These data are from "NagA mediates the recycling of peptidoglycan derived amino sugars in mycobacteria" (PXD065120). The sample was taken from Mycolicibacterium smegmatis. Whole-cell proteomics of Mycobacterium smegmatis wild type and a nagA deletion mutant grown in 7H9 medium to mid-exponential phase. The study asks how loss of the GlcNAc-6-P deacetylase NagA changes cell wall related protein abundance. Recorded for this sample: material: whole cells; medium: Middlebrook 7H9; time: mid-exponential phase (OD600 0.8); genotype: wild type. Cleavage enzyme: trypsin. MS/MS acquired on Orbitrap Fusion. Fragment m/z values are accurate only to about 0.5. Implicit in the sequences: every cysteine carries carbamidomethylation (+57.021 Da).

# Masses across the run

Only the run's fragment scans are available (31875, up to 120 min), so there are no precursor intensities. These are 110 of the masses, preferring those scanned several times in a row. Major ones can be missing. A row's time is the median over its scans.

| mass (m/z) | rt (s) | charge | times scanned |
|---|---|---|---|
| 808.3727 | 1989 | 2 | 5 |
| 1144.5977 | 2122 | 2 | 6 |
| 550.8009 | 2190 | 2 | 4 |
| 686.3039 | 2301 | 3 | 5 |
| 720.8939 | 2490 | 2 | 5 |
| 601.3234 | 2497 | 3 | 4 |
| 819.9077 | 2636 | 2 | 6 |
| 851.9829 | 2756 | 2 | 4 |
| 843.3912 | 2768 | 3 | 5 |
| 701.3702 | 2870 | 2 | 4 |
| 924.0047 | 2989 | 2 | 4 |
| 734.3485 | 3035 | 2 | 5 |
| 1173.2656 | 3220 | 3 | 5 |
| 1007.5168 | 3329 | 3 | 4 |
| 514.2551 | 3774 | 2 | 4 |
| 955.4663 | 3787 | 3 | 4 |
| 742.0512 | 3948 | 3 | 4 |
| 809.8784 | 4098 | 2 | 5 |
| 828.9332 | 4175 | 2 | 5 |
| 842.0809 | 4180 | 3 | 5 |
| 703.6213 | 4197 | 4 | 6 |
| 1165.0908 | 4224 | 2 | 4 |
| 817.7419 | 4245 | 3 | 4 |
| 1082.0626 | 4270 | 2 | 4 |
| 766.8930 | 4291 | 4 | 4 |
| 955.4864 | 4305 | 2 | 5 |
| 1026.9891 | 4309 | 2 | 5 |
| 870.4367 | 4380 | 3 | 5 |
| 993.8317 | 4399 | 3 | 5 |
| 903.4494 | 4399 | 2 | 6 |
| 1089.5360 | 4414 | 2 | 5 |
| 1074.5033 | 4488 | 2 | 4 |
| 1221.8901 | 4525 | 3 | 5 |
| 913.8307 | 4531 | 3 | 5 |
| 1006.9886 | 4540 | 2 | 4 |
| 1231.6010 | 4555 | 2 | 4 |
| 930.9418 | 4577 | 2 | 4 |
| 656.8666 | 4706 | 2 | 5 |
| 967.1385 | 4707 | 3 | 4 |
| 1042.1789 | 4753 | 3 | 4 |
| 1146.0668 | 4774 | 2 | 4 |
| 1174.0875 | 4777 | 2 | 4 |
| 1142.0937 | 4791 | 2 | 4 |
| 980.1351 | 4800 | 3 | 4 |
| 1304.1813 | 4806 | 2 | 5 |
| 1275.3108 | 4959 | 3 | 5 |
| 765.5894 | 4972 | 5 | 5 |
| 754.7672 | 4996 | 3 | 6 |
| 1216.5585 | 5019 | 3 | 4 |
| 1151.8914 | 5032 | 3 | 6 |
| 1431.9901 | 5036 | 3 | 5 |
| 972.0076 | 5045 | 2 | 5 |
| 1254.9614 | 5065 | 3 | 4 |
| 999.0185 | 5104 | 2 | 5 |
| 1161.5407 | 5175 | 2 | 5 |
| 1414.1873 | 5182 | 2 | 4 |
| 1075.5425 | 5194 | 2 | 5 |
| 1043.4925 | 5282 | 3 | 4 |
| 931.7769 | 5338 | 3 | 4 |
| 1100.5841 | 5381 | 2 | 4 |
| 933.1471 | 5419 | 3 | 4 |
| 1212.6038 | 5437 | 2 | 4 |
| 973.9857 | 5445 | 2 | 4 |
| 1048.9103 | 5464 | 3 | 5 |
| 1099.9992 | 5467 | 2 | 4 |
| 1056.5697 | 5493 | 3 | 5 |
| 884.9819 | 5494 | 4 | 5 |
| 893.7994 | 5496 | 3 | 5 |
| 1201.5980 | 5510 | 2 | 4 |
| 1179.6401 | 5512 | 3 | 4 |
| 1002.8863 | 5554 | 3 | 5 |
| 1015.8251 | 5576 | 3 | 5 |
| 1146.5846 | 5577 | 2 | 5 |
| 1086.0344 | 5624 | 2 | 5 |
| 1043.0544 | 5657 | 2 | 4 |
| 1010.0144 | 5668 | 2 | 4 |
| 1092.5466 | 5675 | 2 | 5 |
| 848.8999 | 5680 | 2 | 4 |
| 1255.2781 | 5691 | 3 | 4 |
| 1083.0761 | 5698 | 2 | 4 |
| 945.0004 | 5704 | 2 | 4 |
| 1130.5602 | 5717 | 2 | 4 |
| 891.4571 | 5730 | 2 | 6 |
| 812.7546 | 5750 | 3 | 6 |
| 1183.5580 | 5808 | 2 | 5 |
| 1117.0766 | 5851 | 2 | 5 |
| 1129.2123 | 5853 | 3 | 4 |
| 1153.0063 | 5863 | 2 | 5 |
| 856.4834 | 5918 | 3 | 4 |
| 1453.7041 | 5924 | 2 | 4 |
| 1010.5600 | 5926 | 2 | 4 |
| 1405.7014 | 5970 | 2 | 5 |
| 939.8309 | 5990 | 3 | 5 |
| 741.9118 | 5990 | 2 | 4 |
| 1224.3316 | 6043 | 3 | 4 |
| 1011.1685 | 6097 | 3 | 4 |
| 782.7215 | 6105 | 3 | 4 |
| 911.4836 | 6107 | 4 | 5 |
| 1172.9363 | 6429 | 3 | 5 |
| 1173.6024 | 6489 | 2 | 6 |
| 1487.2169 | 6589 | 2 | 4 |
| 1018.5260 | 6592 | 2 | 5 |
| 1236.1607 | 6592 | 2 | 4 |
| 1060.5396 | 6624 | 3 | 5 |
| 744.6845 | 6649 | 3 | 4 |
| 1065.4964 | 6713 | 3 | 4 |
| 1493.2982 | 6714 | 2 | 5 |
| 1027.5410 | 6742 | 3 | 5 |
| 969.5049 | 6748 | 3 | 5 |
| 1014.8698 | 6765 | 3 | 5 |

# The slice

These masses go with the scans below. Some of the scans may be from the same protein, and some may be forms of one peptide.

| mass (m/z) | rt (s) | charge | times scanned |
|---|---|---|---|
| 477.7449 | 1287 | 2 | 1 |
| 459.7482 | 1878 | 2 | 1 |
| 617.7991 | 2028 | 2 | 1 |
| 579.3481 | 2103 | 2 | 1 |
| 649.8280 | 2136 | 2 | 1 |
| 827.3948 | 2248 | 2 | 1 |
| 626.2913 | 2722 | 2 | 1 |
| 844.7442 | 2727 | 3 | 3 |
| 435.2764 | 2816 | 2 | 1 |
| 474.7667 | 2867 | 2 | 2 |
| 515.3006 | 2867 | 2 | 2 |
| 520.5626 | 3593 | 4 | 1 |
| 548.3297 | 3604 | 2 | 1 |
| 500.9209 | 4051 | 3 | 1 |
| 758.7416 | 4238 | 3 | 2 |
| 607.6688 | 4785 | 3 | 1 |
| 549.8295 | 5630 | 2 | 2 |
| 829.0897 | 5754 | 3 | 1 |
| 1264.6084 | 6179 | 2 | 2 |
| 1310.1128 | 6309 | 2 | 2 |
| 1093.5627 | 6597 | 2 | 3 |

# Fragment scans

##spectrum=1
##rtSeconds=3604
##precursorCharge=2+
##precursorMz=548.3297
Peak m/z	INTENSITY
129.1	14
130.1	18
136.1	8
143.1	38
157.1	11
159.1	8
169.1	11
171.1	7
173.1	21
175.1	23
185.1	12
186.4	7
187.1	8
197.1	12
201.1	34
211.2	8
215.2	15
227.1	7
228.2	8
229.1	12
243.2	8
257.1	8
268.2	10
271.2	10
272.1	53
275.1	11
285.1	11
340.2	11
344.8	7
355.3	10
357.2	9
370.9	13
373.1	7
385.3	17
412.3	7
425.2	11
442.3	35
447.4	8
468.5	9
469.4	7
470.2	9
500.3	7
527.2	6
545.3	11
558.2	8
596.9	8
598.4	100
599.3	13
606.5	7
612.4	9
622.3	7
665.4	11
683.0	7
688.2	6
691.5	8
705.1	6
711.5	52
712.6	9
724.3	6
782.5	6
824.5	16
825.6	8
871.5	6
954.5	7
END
Suggested sequence: AAELLGVPVAR (secure)
From: Phosphoglycolate phosphatase, chromosomal (MSMEG_4183, A0QZX4)
Identified fragments: y1 +R at 175.1, y4 +PVA at 442.3, y5²⁺ +V at 271.2, y6 +G at 598.4, y7 +L at 711.5, y8 +L at 824.5, b2 +AA at 143.1, b3 +E at 272.1, b4 +L at 385.3, y1-H2O at 157.1, y2-H2O at 228.2, y2-NH3 at 229.1, y4-NH3 at 425.2, a4 at 357.2, y6 M+1 at 599.3, y7 M+1 at 712.6, y8 M+1 at 825.6

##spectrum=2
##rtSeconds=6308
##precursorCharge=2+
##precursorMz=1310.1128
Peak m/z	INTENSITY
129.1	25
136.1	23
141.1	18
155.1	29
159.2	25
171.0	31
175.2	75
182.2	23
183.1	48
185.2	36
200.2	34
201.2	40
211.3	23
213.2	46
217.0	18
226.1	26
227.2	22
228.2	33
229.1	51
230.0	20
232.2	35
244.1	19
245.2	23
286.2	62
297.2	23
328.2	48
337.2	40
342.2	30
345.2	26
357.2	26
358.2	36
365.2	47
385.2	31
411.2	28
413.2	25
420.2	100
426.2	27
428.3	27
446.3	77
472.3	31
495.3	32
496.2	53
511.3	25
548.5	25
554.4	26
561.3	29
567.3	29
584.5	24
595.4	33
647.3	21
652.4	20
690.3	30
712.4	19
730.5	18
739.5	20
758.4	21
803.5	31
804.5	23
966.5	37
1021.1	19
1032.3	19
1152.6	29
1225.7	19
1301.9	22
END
Suggested sequence: QVGPMVGSFDAGYGTWYLEDTIGR (probable)
From: 1,4-Dihydroxy-2-naphthoate synthase (MSMEI_4015, I7FP41)
Identified fragments: y1 +R at 175.2, y2 +G at 232.2, y3 +I at 345.2, y4 +T at 446.3, y5 +D at 561.3, y6 +E at 690.3, y7 +L at 803.5, y8 +Y at 966.5, y9 +W at 1152.6, b2 +QV at 228.2, y4-H2O at 428.3, b2-NH3 at 211.3, b4-NH3 at 365.2, b5-H2O at 495.3, b5-NH3 at 496.2, b6-NH3 at 595.4, b7-NH3 at 652.4, b8-NH3 at 739.5, a2 at 200.2, a6 at 584.5, imm. Y at 136.1, imm. W at 159.2

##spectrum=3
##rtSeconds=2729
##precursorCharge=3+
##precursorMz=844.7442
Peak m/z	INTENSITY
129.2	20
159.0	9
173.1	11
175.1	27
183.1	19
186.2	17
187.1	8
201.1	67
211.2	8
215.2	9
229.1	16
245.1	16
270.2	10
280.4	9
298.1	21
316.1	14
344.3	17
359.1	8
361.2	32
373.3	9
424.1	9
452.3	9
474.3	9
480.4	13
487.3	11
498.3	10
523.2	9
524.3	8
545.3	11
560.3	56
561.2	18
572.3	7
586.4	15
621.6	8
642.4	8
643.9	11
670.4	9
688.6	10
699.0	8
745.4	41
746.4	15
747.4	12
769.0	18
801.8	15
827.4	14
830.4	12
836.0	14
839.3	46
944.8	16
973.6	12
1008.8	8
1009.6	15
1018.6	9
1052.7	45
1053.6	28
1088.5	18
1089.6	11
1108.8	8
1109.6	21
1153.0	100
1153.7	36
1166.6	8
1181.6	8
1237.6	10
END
Suggested sequence: EVSISEVRQEGMVDEVGKPCGAR (secure)
From: Homoserine dehydrogenase (MSMEG_4957, A0R221)
Identified fragments: y1 +R at 175.1, y5 at 560.3, y7 +GK at 745.4, y7²⁺ at 373.3, y9 +EV at 973.6, y9²⁺ at 487.3, y10 +D at 1088.5, y13²⁺ +GMV at 688.6, y17²⁺ at 944.8, y19²⁺ +SE at 1052.7, y21²⁺ +SI at 1153.0, y21³⁺ at 769.0, y22³⁺ +V at 801.8, b2 +EV at 229.1, b3 +S at 316.1, y6-H2O at 670.4, y8-NH3 at 827.4, b2-H2O at 211.2, b3-H2O at 298.1, b5-H2O at 498.3, b15-H2O²⁺ at 836.0, a2 at 201.1, y15³⁺ or y10²⁺ at 545.3, y5 M+1 at 561.2, y7 M+1 at 746.4, y10 M+1 at 1089.6

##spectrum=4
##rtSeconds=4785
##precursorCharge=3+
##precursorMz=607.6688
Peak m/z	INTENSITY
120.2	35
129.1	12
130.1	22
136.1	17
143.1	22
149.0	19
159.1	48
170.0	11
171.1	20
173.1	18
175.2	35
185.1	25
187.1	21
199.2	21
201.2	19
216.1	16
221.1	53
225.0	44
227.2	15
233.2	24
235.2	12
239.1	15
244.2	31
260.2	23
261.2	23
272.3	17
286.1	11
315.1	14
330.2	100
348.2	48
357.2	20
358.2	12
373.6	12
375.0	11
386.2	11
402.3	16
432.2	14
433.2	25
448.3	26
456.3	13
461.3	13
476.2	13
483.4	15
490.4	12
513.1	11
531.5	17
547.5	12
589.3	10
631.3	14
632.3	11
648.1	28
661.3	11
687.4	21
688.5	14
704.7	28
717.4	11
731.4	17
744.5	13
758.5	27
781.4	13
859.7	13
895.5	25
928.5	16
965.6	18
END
Suggested sequence: VAGWLAGTGLHAWVVQR (secure)
From: Methyltransferase small (MSMEI_1852, I7G6P4)
Identified fragments: y1 +R at 175.2, y3 +VQ at 402.3, y5 +WV at 687.4, y6 +A at 758.5, y7 +H at 895.5, y7²⁺ at 448.3, y12²⁺ at 648.1, y13²⁺ +L at 704.7, b2 +VA at 171.1, y2-NH3 at 286.1, imm. W at 159.1

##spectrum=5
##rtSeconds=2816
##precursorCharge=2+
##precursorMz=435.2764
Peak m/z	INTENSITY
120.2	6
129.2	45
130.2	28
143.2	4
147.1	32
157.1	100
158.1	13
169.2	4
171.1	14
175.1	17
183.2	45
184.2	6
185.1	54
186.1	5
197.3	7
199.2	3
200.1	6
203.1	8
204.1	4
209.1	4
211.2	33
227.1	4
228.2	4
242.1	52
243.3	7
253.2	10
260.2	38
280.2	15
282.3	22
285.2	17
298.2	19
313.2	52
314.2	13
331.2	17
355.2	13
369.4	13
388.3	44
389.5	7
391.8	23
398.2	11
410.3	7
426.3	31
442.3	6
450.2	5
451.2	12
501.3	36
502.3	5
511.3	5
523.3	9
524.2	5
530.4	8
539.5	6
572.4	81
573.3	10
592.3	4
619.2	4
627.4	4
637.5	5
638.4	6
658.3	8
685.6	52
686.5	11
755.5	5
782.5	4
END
Suggested sequence: SPLAIGALK (secure)
From: 1,4-Dihydroxy-2-naphthoate synthase (MSMEI_4015, I7FP41)
Identified fragments: y1 +K at 147.1, y2 +L at 260.2, y3 +A at 331.2, y4 +G at 388.3, y5 +I at 501.3, y6 +A at 572.4, y7 +L at 685.6, y8 +P at 782.5, y8²⁺ at 391.8, b2 +SP at 185.1, b3 +L at 298.2, b4 +A at 369.4, b6 +IG at 539.5, y1-H2O at 129.2, y2-H2O at 242.1, y3-H2O at 313.2, b3-H2O at 280.2, b7-H2O at 592.3, a2 at 157.1, a6 at 511.3, parent-H2O²⁺ at 426.3, y4 M+1 at 389.5, y5 M+1 at 502.3, y6 M+1 at 573.3, y7 M+1 at 686.5

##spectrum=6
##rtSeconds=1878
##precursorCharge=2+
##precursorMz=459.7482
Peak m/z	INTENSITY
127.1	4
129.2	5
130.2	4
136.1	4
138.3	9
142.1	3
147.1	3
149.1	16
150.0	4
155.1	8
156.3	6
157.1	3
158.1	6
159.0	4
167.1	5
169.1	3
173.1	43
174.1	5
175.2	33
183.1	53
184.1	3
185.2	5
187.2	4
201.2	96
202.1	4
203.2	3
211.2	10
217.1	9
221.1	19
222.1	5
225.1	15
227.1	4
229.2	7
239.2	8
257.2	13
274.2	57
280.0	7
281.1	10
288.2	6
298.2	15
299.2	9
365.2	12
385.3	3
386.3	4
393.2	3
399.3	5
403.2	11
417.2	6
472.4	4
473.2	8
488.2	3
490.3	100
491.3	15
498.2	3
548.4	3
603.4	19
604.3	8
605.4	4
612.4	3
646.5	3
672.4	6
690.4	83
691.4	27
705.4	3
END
Suggested sequence: EVSISEVR (secure)
From: Homoserine dehydrogenase (MSMEG_4957, A0R221)
Identified fragments: y1 +R at 175.2, y2 +V at 274.2, y3 +E at 403.2, y4 +S at 490.3, y5 +I at 603.4, y6 +S at 690.4, b2 +EV at 229.2, y1-NH3 at 158.1, y2-NH3 at 257.2, y3-H2O at 385.3, y4-NH3 at 473.2, y6-H2O at 672.4, b2-H2O at 211.2, b3-H2O at 298.2, b5-H2O at 498.2, a2 at 201.2, a3 at 288.2, a5 at 488.2, y4 M+1 at 491.3, y5 M+1 at 604.3, y6 M+1 at 691.4

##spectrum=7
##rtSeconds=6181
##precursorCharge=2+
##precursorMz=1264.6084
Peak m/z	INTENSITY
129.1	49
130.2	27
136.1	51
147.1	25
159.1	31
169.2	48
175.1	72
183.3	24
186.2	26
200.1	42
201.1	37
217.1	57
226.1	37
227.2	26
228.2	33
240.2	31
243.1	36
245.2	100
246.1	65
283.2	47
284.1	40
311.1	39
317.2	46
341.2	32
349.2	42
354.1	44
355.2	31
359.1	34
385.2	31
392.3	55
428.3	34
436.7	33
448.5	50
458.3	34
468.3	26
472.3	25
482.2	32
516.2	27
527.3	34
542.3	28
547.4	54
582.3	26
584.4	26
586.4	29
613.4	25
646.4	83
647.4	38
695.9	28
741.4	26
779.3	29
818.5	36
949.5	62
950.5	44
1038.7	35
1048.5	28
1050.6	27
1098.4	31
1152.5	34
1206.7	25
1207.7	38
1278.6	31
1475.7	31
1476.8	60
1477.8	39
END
Suggested sequence: LMFYGQGAGGAPTASAVMGDVVMAAR (secure)
From: Homoserine dehydrogenase (MSMEG_4957, A0R221)
Identified fragments: y1 +R at 175.1, y3 +AA at 317.2, y5 +VM at 547.4, y6 +V at 646.4, y8 +GD at 818.5, y9 +M at 949.5, y10 +V at 1048.5, y12 +SA at 1206.7, y15 +PTA at 1475.7, b2 +LM at 245.2, b3 +F at 392.3, y2-H2O at 228.2, b7-H2O at 779.3, a2 at 217.1, a4 at 527.3, a5 at 584.4, imm. Y at 136.1, y6 M+1 at 647.4, y9 M+1 at 950.5

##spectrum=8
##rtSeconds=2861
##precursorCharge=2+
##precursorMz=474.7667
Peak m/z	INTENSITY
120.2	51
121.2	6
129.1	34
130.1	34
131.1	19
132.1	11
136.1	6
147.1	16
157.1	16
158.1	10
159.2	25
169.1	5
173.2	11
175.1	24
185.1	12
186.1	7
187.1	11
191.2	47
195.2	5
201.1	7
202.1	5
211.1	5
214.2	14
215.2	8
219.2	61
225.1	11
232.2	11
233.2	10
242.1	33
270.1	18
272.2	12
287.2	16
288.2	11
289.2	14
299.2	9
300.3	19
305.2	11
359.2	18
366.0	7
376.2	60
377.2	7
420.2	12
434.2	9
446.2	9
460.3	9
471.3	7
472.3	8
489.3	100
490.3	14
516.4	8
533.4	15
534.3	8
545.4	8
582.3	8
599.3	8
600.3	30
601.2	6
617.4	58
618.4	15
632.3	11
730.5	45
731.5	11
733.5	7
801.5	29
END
Suggested sequence: FALQISGGR (secure)
From: Enhanced intracellular survival protein (MSMEG_3513, A0QY29)
Identified fragments: y1 +R at 175.1, y2 +G at 232.2, y3 +G at 289.2, y4 +S at 376.2, y5 +I at 489.3, y6 +Q at 617.4, y7 +L at 730.5, y7²⁺ at 366.0, y8 +A at 801.5, b2 +FA at 219.2, b4 +LQ at 460.3, y1-H2O at 157.1, y2-H2O at 214.2, y3-NH3 at 272.2, y4-NH3 at 359.2, y5-H2O at 471.3, y5-NH3 at 472.3, y6-H2O at 599.3, y6-NH3 at 600.3, b2-H2O at 201.1, a2 at 191.2, a5 at 545.4, y4 M+1 at 377.2, y5 M+1 at 490.3, y6-NH3 M+1 at 601.2, y6 M+1 at 618.4, y7 M+1 at 731.5

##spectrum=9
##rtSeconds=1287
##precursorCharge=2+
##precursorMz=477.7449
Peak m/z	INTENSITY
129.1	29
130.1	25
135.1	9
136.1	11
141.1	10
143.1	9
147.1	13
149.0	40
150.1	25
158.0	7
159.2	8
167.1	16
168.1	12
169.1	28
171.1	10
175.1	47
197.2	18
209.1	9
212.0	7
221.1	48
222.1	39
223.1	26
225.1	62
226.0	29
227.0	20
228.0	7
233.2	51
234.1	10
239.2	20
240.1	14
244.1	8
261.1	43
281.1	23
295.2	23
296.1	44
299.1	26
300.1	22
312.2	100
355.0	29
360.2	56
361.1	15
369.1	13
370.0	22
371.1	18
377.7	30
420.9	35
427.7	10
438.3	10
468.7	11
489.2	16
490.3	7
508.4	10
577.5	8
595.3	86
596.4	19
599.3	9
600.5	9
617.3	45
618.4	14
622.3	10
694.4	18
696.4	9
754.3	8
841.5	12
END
Suggested sequence: M(ox)LVPADHR (secure)
From: Enhanced intracellular survival protein (MSMEG_3513, A0QY29)
Identified fragments: y1 +R at 175.1, y2 +H at 312.2, y5 +PAD at 595.3, y6 +V at 694.4, b2 +M(ox)L at 261.1, b3 +V at 360.2, y1-NH3 at 158.0, y2-NH3 at 295.2, b2-NH3 at 244.1, a2 at 233.2, parent-H2O²⁺ at 468.7, b3 M+1 at 361.1, y5 M+1 at 596.4

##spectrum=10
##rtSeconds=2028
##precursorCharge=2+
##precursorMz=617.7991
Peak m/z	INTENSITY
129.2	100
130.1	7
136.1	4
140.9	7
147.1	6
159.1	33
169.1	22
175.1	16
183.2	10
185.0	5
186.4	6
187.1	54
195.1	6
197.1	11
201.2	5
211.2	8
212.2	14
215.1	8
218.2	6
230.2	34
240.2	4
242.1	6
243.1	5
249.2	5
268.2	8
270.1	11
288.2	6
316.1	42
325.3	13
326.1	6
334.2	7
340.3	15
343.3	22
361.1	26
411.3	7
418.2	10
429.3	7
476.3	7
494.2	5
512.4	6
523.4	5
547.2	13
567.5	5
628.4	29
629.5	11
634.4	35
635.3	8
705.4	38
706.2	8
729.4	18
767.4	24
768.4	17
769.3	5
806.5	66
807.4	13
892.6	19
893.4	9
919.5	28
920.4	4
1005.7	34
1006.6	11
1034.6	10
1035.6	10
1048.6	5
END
Suggested sequence: (ac)-SVAETGTSDAVR (secure)
From: Enoyl-CoA hydratase (MSMEG_2229, A0QUJ3)
Identified fragments: y1 +R at 175.1, y5 at 547.2, y7 +GT at 705.4, y8 +T at 806.5, b1 +(ac)-S at 130.1, b4 +VAE at 429.3, b2-H2O at 211.2, b2-NH3 at 212.2, b4-H2O at 411.3, a2 at 201.2, y7 M+1 at 706.2, y8 M+1 at 807.4

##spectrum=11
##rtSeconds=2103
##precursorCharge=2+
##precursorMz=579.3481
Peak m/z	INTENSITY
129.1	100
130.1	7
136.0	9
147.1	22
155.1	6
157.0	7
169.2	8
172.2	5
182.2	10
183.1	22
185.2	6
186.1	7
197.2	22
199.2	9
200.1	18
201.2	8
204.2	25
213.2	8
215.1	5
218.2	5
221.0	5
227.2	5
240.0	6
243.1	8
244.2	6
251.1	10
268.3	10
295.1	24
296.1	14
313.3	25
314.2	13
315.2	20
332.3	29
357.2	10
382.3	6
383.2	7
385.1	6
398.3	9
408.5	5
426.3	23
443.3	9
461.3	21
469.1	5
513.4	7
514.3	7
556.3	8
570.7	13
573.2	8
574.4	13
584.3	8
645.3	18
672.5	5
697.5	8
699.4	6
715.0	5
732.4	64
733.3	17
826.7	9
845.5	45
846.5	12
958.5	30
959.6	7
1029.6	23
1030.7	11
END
Suggested sequence: KAILSALEQGK (secure)
From: Homoserine dehydrogenase (MSMEG_4957, A0R221)
Identified fragments: y1 +K at 147.1, y2 +G at 204.2, y3 +Q at 332.3, y4 +E at 461.3, y5 +L at 574.4, y6 +A at 645.3, y7 +S at 732.4, y8 +L at 845.5, y9 +I at 958.5, y10 +A at 1029.6, b2 +KA at 200.1, b3 +I at 313.3, b4 +L at 426.3, b5 +S at 513.4, b6 +A at 584.3, b7 +L at 697.5, y1-H2O at 129.1, y2-H2O at 186.1, y3-NH3 at 315.2, y4-H2O at 443.3, b2-H2O at 182.2, b2-NH3 at 183.1, b3-H2O at 295.1, a2 at 172.2, a4 at 398.3, y5-H2O or a6 at 556.3, y7 M+1 at 733.3, y8 M+1 at 846.5, y9 M+1 at 959.6, y10 M+1 at 1030.7

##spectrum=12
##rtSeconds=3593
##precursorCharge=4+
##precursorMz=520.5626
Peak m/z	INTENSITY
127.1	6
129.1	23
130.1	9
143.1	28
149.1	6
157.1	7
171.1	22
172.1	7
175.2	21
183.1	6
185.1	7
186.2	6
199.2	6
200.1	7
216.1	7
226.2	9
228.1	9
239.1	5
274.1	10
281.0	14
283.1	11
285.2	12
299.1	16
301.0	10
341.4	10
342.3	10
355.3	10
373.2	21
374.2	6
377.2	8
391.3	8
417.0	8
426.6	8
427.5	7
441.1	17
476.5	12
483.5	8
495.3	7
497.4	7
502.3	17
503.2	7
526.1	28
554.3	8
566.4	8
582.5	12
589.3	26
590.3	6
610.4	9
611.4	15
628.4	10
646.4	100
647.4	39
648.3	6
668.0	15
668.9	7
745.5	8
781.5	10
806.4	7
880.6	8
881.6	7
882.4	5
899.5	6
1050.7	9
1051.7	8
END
Suggested sequence: SKKPIGVAVLGLGNVGSEVVR (secure)
From: Homoserine dehydrogenase (MSMEG_4957, A0R221)
Identified fragments: y1 +R at 175.2, y2 +V at 274.1, y3 +V at 373.2, y4 +E at 502.3, y5 +S at 589.3, y6 +G at 646.4, y7 +V at 745.5, b2 +SK at 216.1, b5 +KPI at 554.3, b6 +G at 611.4, b8 +VA at 781.5, b8²⁺ at 391.3, b9 +V at 880.6, b10²⁺ +L at 497.4, b11 +G at 1050.7, b11²⁺ at 526.1, b12²⁺ +L at 582.5, b14²⁺ +GN at 668.0, y1-H2O at 157.1, y6-H2O at 628.4, y9-NH3 at 899.5, b2-NH3 at 199.2, y3 M+1 at 374.2, y4 M+1 at 503.2, y5 M+1 at 590.3, y6 M+1 at 647.4

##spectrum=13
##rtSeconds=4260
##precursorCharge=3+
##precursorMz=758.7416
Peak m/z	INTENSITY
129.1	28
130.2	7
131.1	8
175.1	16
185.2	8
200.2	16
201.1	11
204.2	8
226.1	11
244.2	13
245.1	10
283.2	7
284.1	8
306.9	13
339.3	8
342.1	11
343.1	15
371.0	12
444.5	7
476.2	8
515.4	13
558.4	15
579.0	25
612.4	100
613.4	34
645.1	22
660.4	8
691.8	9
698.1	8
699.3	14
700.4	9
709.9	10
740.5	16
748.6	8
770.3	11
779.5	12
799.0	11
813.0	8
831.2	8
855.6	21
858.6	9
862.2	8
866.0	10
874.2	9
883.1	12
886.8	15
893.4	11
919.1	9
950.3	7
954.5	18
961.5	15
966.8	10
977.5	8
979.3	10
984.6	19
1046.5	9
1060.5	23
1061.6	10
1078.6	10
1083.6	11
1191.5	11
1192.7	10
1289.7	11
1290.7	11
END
Suggested sequence: RSAHVVELTAVTADAHAALWR (probable)
From: Enhanced intracellular survival protein (MSMEG_3513, A0QY29)
Identified fragments: y1 +R at 175.1, y13²⁺ at 691.8, y14²⁺ +L at 748.6, y15²⁺ +E at 813.0, b2 +RS at 244.2, b7 at 779.5, b17²⁺ at 866.0, y2-H2O at 343.1, b2-H2O at 226.1, a1 at 129.1

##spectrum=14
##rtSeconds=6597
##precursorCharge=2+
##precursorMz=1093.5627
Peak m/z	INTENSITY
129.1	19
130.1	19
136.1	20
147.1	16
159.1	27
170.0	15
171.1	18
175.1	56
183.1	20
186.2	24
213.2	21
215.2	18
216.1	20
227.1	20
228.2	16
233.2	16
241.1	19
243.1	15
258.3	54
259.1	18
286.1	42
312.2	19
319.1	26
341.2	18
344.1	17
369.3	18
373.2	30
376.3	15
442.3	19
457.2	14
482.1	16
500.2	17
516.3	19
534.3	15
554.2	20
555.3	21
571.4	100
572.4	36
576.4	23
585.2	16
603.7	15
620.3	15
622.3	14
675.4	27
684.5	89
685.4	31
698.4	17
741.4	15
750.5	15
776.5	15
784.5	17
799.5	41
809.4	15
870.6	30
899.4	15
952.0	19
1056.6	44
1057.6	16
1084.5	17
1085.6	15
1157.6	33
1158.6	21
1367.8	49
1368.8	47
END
Suggested sequence: WVSQFGNPLTWADLPWLR (secure)
From: Lactate 2-monooxygenase (MSMEG_2512, A0QVB2)
Identified fragments: y1 +R at 175.1, y4 +PWL at 571.4, y5 +L at 684.5, y6 +D at 799.5, y7 +A at 870.6, y8 +W at 1056.6, y9 +T at 1157.6, y11 +PL at 1367.8, y12²⁺ +N at 741.4, b2 +WV at 286.1, b3 +S at 373.2, y4-NH3 at 554.2, b8-NH3 at 899.4, a2 at 258.3, a5 at 620.3, parent-H2O²⁺ at 1084.5, y4 M+1 at 572.4, y5 M+1 at 685.4, y8 M+1 at 1057.6, y9 M+1 at 1158.6, y11 M+1 at 1368.8

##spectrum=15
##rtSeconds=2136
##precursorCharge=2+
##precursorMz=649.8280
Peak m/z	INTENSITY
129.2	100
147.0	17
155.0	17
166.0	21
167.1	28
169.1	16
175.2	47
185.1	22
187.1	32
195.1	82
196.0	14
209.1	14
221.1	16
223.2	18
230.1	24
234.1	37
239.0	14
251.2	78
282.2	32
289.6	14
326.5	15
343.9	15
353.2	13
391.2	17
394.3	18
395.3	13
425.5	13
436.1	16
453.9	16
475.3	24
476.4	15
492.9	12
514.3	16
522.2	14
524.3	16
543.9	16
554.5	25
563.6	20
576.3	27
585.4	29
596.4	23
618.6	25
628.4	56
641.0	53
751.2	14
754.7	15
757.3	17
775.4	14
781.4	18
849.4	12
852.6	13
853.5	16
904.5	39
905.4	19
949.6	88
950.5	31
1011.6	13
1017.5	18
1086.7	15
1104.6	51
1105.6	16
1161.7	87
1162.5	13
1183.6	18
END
Suggested sequence: HGSLFEPVAGER (secure)
From: Methyltransferase small (MSMEI_1852, I7G6P4)
Identified fragments: y1 +R at 175.2, y6 at 628.4, y7 +E at 757.3, y8 +F at 904.5, y9 +L at 1017.5, y10 +S at 1104.6, y11 +G at 1161.7, b2 +HG at 195.1, b3 +S at 282.2, b5-H2O at 524.3, b8-H2O at 849.4, a2 at 167.1, a5 or y5-NH3 at 514.3, parent-H2O²⁺ at 641.0, y8 M+1 at 905.4, y10 M+1 at 1105.6, y11 M+1 at 1162.5

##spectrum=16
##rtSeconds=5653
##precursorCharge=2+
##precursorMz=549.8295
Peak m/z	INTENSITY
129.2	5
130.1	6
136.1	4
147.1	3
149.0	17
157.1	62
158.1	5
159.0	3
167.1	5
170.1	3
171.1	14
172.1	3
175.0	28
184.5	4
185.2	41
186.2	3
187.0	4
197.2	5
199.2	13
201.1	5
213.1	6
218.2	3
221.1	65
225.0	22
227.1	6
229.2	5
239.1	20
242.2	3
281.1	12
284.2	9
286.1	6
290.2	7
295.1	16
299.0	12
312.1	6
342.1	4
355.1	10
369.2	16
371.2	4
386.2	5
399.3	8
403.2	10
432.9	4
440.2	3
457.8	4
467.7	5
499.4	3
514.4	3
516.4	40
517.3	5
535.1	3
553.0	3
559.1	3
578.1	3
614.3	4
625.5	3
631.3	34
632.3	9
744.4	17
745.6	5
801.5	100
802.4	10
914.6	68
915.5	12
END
Suggested sequence: ALLGLDLIDR (secure)
From: Enhanced intracellular survival protein (MSMEG_3513, A0QY29)
Identified fragments: y1 +R at 175.0, y2 +D at 290.2, y3 +I at 403.2, y4 +L at 516.4, y5 +D at 631.3, y6 +L at 744.4, y7 +G at 801.5, y8 +L at 914.6, y9²⁺ +L at 514.4, b2 +AL at 185.2, b4 +LG at 355.1, y3-NH3 at 386.2, y5-NH3 at 614.3, b2-H2O at 167.1, a2 at 157.1, y4 M+1 at 517.3, y5 M+1 at 632.3, y6 M+1 at 745.6, y7 M+1 at 802.4, y8 M+1 at 915.5

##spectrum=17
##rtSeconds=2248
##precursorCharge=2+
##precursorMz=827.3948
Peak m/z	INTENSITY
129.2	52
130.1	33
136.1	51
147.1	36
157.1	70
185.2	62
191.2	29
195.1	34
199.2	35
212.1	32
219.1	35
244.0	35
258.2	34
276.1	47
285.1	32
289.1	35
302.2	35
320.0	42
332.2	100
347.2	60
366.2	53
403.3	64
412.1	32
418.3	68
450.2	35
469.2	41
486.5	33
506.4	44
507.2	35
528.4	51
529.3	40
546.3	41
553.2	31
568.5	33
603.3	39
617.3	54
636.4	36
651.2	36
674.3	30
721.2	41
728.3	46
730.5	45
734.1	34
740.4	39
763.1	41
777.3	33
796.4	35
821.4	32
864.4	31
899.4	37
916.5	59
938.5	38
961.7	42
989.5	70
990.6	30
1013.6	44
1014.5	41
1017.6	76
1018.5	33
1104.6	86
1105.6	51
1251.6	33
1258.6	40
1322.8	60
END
Suggested sequence: ALM(ox)AM(ox)STGELAQAAEK (secure)
From: Homoserine dehydrogenase (MSMEG_4957, A0R221)
Identified fragments: y1 +K at 147.1, y2 +E at 276.1, y3 +A at 347.2, y4 +A at 418.3, y5 +Q at 546.3, y6 +A at 617.3, y7 +L at 730.5, y9 +GE at 916.5, y10 +T at 1017.6, y11 +S at 1104.6, y12 +M(ox) at 1251.6, y13 +A at 1322.8, b2 +AL at 185.2, b3 +M(ox) at 332.2, b4 +A at 403.3, a2 at 157.1, y10 M+1 at 1018.5, y11 M+1 at 1105.6

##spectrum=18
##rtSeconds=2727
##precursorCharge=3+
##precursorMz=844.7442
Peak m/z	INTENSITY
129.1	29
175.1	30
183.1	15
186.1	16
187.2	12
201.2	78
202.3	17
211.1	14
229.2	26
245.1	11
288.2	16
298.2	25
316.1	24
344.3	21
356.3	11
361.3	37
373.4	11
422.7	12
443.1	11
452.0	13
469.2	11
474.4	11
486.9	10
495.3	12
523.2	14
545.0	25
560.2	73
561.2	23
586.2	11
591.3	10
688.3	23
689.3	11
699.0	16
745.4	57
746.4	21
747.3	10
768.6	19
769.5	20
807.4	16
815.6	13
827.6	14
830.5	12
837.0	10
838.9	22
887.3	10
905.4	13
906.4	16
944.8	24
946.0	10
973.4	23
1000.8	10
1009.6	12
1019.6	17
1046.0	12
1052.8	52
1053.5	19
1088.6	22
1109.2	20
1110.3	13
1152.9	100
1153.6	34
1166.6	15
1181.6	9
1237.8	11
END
The same precursor as scan 3 and at about the same time. Recurring here: that scan's y5, y7, y7²⁺, y9, y10, y17²⁺, y19²⁺ and y21²⁺.
Suggested sequence: EVSISEVRQEGMVDEVGKPCGAR (secure)
From: Homoserine dehydrogenase (MSMEG_4957, A0R221)
Identified fragments: y1 +R at 175.1, y5 at 560.2, y6 +K at 688.3, y7 +G at 745.4, y7²⁺ at 373.4, y8²⁺ +V at 422.7, y9 +E at 973.4, y10 +D at 1088.6, y17²⁺ at 944.8, y19²⁺ +SE at 1052.8, y20²⁺ +I at 1109.2, y21²⁺ +S at 1152.9, b2 +EV at 229.2, b3 +S at 316.1, b2-H2O at 211.1, b3-H2O at 298.2, a2 at 201.2, a3 at 288.2, parent-H2O³⁺ at 838.9, y5 M+1 at 561.2, y6 M+1 at 689.3, y7 M+1 at 746.4

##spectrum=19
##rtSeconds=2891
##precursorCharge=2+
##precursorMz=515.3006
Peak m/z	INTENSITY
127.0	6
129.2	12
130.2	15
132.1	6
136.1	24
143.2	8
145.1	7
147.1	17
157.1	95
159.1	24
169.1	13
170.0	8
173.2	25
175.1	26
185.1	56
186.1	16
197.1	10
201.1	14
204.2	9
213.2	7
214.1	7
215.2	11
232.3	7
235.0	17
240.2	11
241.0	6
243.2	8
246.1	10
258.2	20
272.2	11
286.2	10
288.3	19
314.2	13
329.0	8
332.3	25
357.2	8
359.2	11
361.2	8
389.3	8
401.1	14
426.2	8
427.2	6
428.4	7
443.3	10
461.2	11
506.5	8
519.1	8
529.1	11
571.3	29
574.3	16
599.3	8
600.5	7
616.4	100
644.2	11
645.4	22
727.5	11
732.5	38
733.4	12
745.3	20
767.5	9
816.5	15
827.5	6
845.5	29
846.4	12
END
Against scan 11, this peptide measures about 128.10 Da lighter. Shared peaks include that scan's y1, y2, y3, y4, y5, y6, y7 and y8. Moved by the same mass: that scan's b3 to 185.1 (b2 here).
Suggested sequence: AILSALEQGK (secure)
From: Homoserine dehydrogenase (MSMEG_4957, A0R221)
Identified fragments: y1 +K at 147.1, y2 +G at 204.2, y3 +Q at 332.3, y4 +E at 461.2, y5 +L at 574.3, y6 +A at 645.4, y7 +S at 732.5, y8 +L at 845.5, b2 +AI at 185.1, y1-H2O at 129.2, y1-NH3 at 130.2, y3-H2O at 314.2, y4-H2O at 443.3, y8-H2O at 827.5, a2 at 157.1, a4 at 357.2, a5 at 428.4, parent-H2O²⁺ at 506.5, y7 M+1 at 733.4, y8 M+1 at 846.4

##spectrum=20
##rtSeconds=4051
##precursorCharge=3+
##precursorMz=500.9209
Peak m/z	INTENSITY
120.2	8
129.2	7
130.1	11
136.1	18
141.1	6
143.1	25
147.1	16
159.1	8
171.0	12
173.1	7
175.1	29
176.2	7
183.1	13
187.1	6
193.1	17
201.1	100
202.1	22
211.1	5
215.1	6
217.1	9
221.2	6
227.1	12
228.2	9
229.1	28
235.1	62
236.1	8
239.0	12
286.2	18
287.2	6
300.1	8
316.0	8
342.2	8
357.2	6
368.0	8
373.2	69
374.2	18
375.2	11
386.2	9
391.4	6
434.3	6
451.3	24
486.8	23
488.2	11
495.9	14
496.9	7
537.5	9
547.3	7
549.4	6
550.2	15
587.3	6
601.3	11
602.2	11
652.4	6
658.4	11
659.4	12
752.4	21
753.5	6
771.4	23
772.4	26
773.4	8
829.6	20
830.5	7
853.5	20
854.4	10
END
Suggested sequence: DFFTHTTTVYLR (secure)
From: Aldehyde dehydrogenase, thermostable (MSMEG_6687, A0R6V7)
Identified fragments: y1 +R at 175.1, y3 +YL at 451.3, y4 +V at 550.2, y6 +TT at 752.4, y7 +T at 853.5, y8²⁺ +H at 495.9, y3-NH3 at 434.3, a2 at 235.1, imm. F at 120.2, imm. Y at 136.1, y6 M+1 at 753.5, y7 M+1 at 854.4

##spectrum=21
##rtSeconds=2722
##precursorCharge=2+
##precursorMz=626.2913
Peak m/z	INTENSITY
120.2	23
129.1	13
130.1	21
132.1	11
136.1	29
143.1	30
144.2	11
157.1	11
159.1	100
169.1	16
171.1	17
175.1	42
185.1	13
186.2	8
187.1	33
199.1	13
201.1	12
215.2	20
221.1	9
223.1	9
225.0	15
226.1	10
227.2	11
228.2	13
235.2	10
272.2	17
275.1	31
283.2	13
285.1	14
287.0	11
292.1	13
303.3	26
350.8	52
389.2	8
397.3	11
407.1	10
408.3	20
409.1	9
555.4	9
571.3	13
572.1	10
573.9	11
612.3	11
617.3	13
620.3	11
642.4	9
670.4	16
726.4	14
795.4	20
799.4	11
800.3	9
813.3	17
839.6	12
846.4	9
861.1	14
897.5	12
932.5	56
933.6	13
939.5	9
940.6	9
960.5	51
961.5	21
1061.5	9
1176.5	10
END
Suggested sequence: RQPNTESFWS (secure)
From: 1,4-Dihydroxy-2-naphthoate synthase (MSMEI_4015, I7FP41)
Identified fragments: y2 +WS at 292.1, b2 +RQ at 285.1, b6 at 726.4, b7 +S at 813.3, b8 +F at 960.5, y2-NH3 at 275.1, b7-H2O at 795.4, a1 at 129.1, parent-H2O²⁺ at 617.3, imm. F at 120.2, imm. W at 159.1, b8 M+1 at 961.5

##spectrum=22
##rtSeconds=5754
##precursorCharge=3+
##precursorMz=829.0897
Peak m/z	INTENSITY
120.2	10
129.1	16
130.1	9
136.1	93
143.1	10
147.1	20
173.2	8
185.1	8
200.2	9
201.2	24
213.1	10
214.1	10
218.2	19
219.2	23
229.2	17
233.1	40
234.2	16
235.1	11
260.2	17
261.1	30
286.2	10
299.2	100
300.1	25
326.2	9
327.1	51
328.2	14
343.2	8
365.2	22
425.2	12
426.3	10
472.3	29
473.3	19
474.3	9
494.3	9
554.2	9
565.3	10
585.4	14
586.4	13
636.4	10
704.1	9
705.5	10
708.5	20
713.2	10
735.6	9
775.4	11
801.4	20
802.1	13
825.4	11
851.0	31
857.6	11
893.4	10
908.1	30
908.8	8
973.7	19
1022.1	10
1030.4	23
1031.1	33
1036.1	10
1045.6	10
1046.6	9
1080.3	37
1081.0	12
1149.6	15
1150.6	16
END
Suggested sequence: YYVNMNVADRPGVLSAVAAEFAK (secure)
From: Homoserine dehydrogenase (MSMEG_4957, A0R221)
Identified fragments: y1 +K at 147.1, y2 +A at 218.2, y3 +F at 365.2, y4 +E at 494.3, y5 +A at 565.3, y6 +A at 636.4, y9 +SAV at 893.4, y14²⁺ at 708.5, y16²⁺ +AD at 801.4, y17²⁺ +V at 851.0, y18²⁺ +N at 908.1, y19²⁺ +M at 973.7, y20²⁺ +N at 1030.4, y21²⁺ +V at 1080.3, b2 +YY at 327.1, y1-H2O at 129.1, y2-H2O at 200.2, y2-NH3 at 201.2, a2 at 299.2, imm. F at 120.2, imm. Y at 136.1

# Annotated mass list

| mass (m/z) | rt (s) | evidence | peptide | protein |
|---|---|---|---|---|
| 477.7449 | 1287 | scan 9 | M(ox)LVPADHR | Enhanced intracellular survival protein (A0QY29) |
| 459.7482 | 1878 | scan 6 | EVSISEVR | Homoserine dehydrogenase (A0R221) |
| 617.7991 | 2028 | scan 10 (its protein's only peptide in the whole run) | (ac)-SVAETGTSDAVR | Enoyl-CoA hydratase (A0QUJ3) (rests on one peptide) |
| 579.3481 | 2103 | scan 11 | KAILSALEQGK | Homoserine dehydrogenase (A0R221) |
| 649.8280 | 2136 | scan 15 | HGSLFEPVAGER | Methyltransferase small (I7G6P4) |
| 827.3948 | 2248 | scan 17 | ALM(ox)AM(ox)STGELAQAAEK | Homoserine dehydrogenase (A0R221) |
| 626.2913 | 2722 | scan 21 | RQPNTESFWS | 1,4-Dihydroxy-2-naphthoate synthase (I7FP41) |
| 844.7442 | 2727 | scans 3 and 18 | EVSISEVRQEGMVDEVGKPCGAR | Homoserine dehydrogenase (A0R221) |
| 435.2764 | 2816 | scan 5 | SPLAIGALK | 1,4-Dihydroxy-2-naphthoate synthase (I7FP41) |
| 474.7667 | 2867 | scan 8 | FALQISGGR | Enhanced intracellular survival protein (A0QY29) |
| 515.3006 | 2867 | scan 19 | AILSALEQGK | Homoserine dehydrogenase (A0R221) |
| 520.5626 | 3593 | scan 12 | SKKPIGVAVLGLGNVGSEVVR | Homoserine dehydrogenase (A0R221) |
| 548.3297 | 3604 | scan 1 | AAELLGVPVAR | Phosphoglycolate phosphatase, chromosomal (A0QZX4) |
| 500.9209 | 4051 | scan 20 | DFFTHTTTVYLR | Aldehyde dehydrogenase, thermostable (A0R6V7) |
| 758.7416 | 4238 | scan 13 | RSAHVVELTAVTADAHAALWR | Enhanced intracellular survival protein (A0QY29) |
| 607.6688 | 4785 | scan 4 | VAGWLAGTGLHAWVVQR | Methyltransferase small (I7G6P4) |
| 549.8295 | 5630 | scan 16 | ALLGLDLIDR | Enhanced intracellular survival protein (A0QY29) |
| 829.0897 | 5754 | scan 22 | YYVNMNVADRPGVLSAVAAEFAK | Homoserine dehydrogenase (A0R221) |
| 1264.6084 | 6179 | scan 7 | LMFYGQGAGGAPTASAVMGDVVMAAR | Homoserine dehydrogenase (A0R221) |
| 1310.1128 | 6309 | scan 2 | QVGPMVGSFDAGYGTWYLEDTIGR | 1,4-Dihydroxy-2-naphthoate synthase (I7FP41) |
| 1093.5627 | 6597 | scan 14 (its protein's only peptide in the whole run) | WVSQFGNPLTWADLPWLR | Lactate 2-monooxygenase (A0QVB2) (rests on one peptide) |

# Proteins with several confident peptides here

- Scans 2, 5 and 21: 3 peptides of 1,4-Dihydroxy-2-naphthoate synthase (MSMEI_4015, I7FP41). These scans cover residues 128-151, 199-207 and 249-258 of its 258 residues.
- Scans 3, 6, 7, 11, 12, 17, 18, 19 and 22: 8 peptides of Homoserine dehydrogenase (MSMEG_4957, A0R221). These scans cover residues 2-22, 88-98, 106-121, 299-324, 353-375 and 377-399 of its 439 residues.
- Scans 4 and 15: 2 peptides of Methyltransferase small (MSMEI_1852, I7G6P4). These scans cover residues 212-223 and 290-306 of its 499 residues.
- Scans 8, 9, 13 and 16: 4 peptides of Enhanced intracellular survival protein (MSMEG_3513, A0QY29). These scans cover residues 161-168, 232-262 and 329-337 of its 402 residues.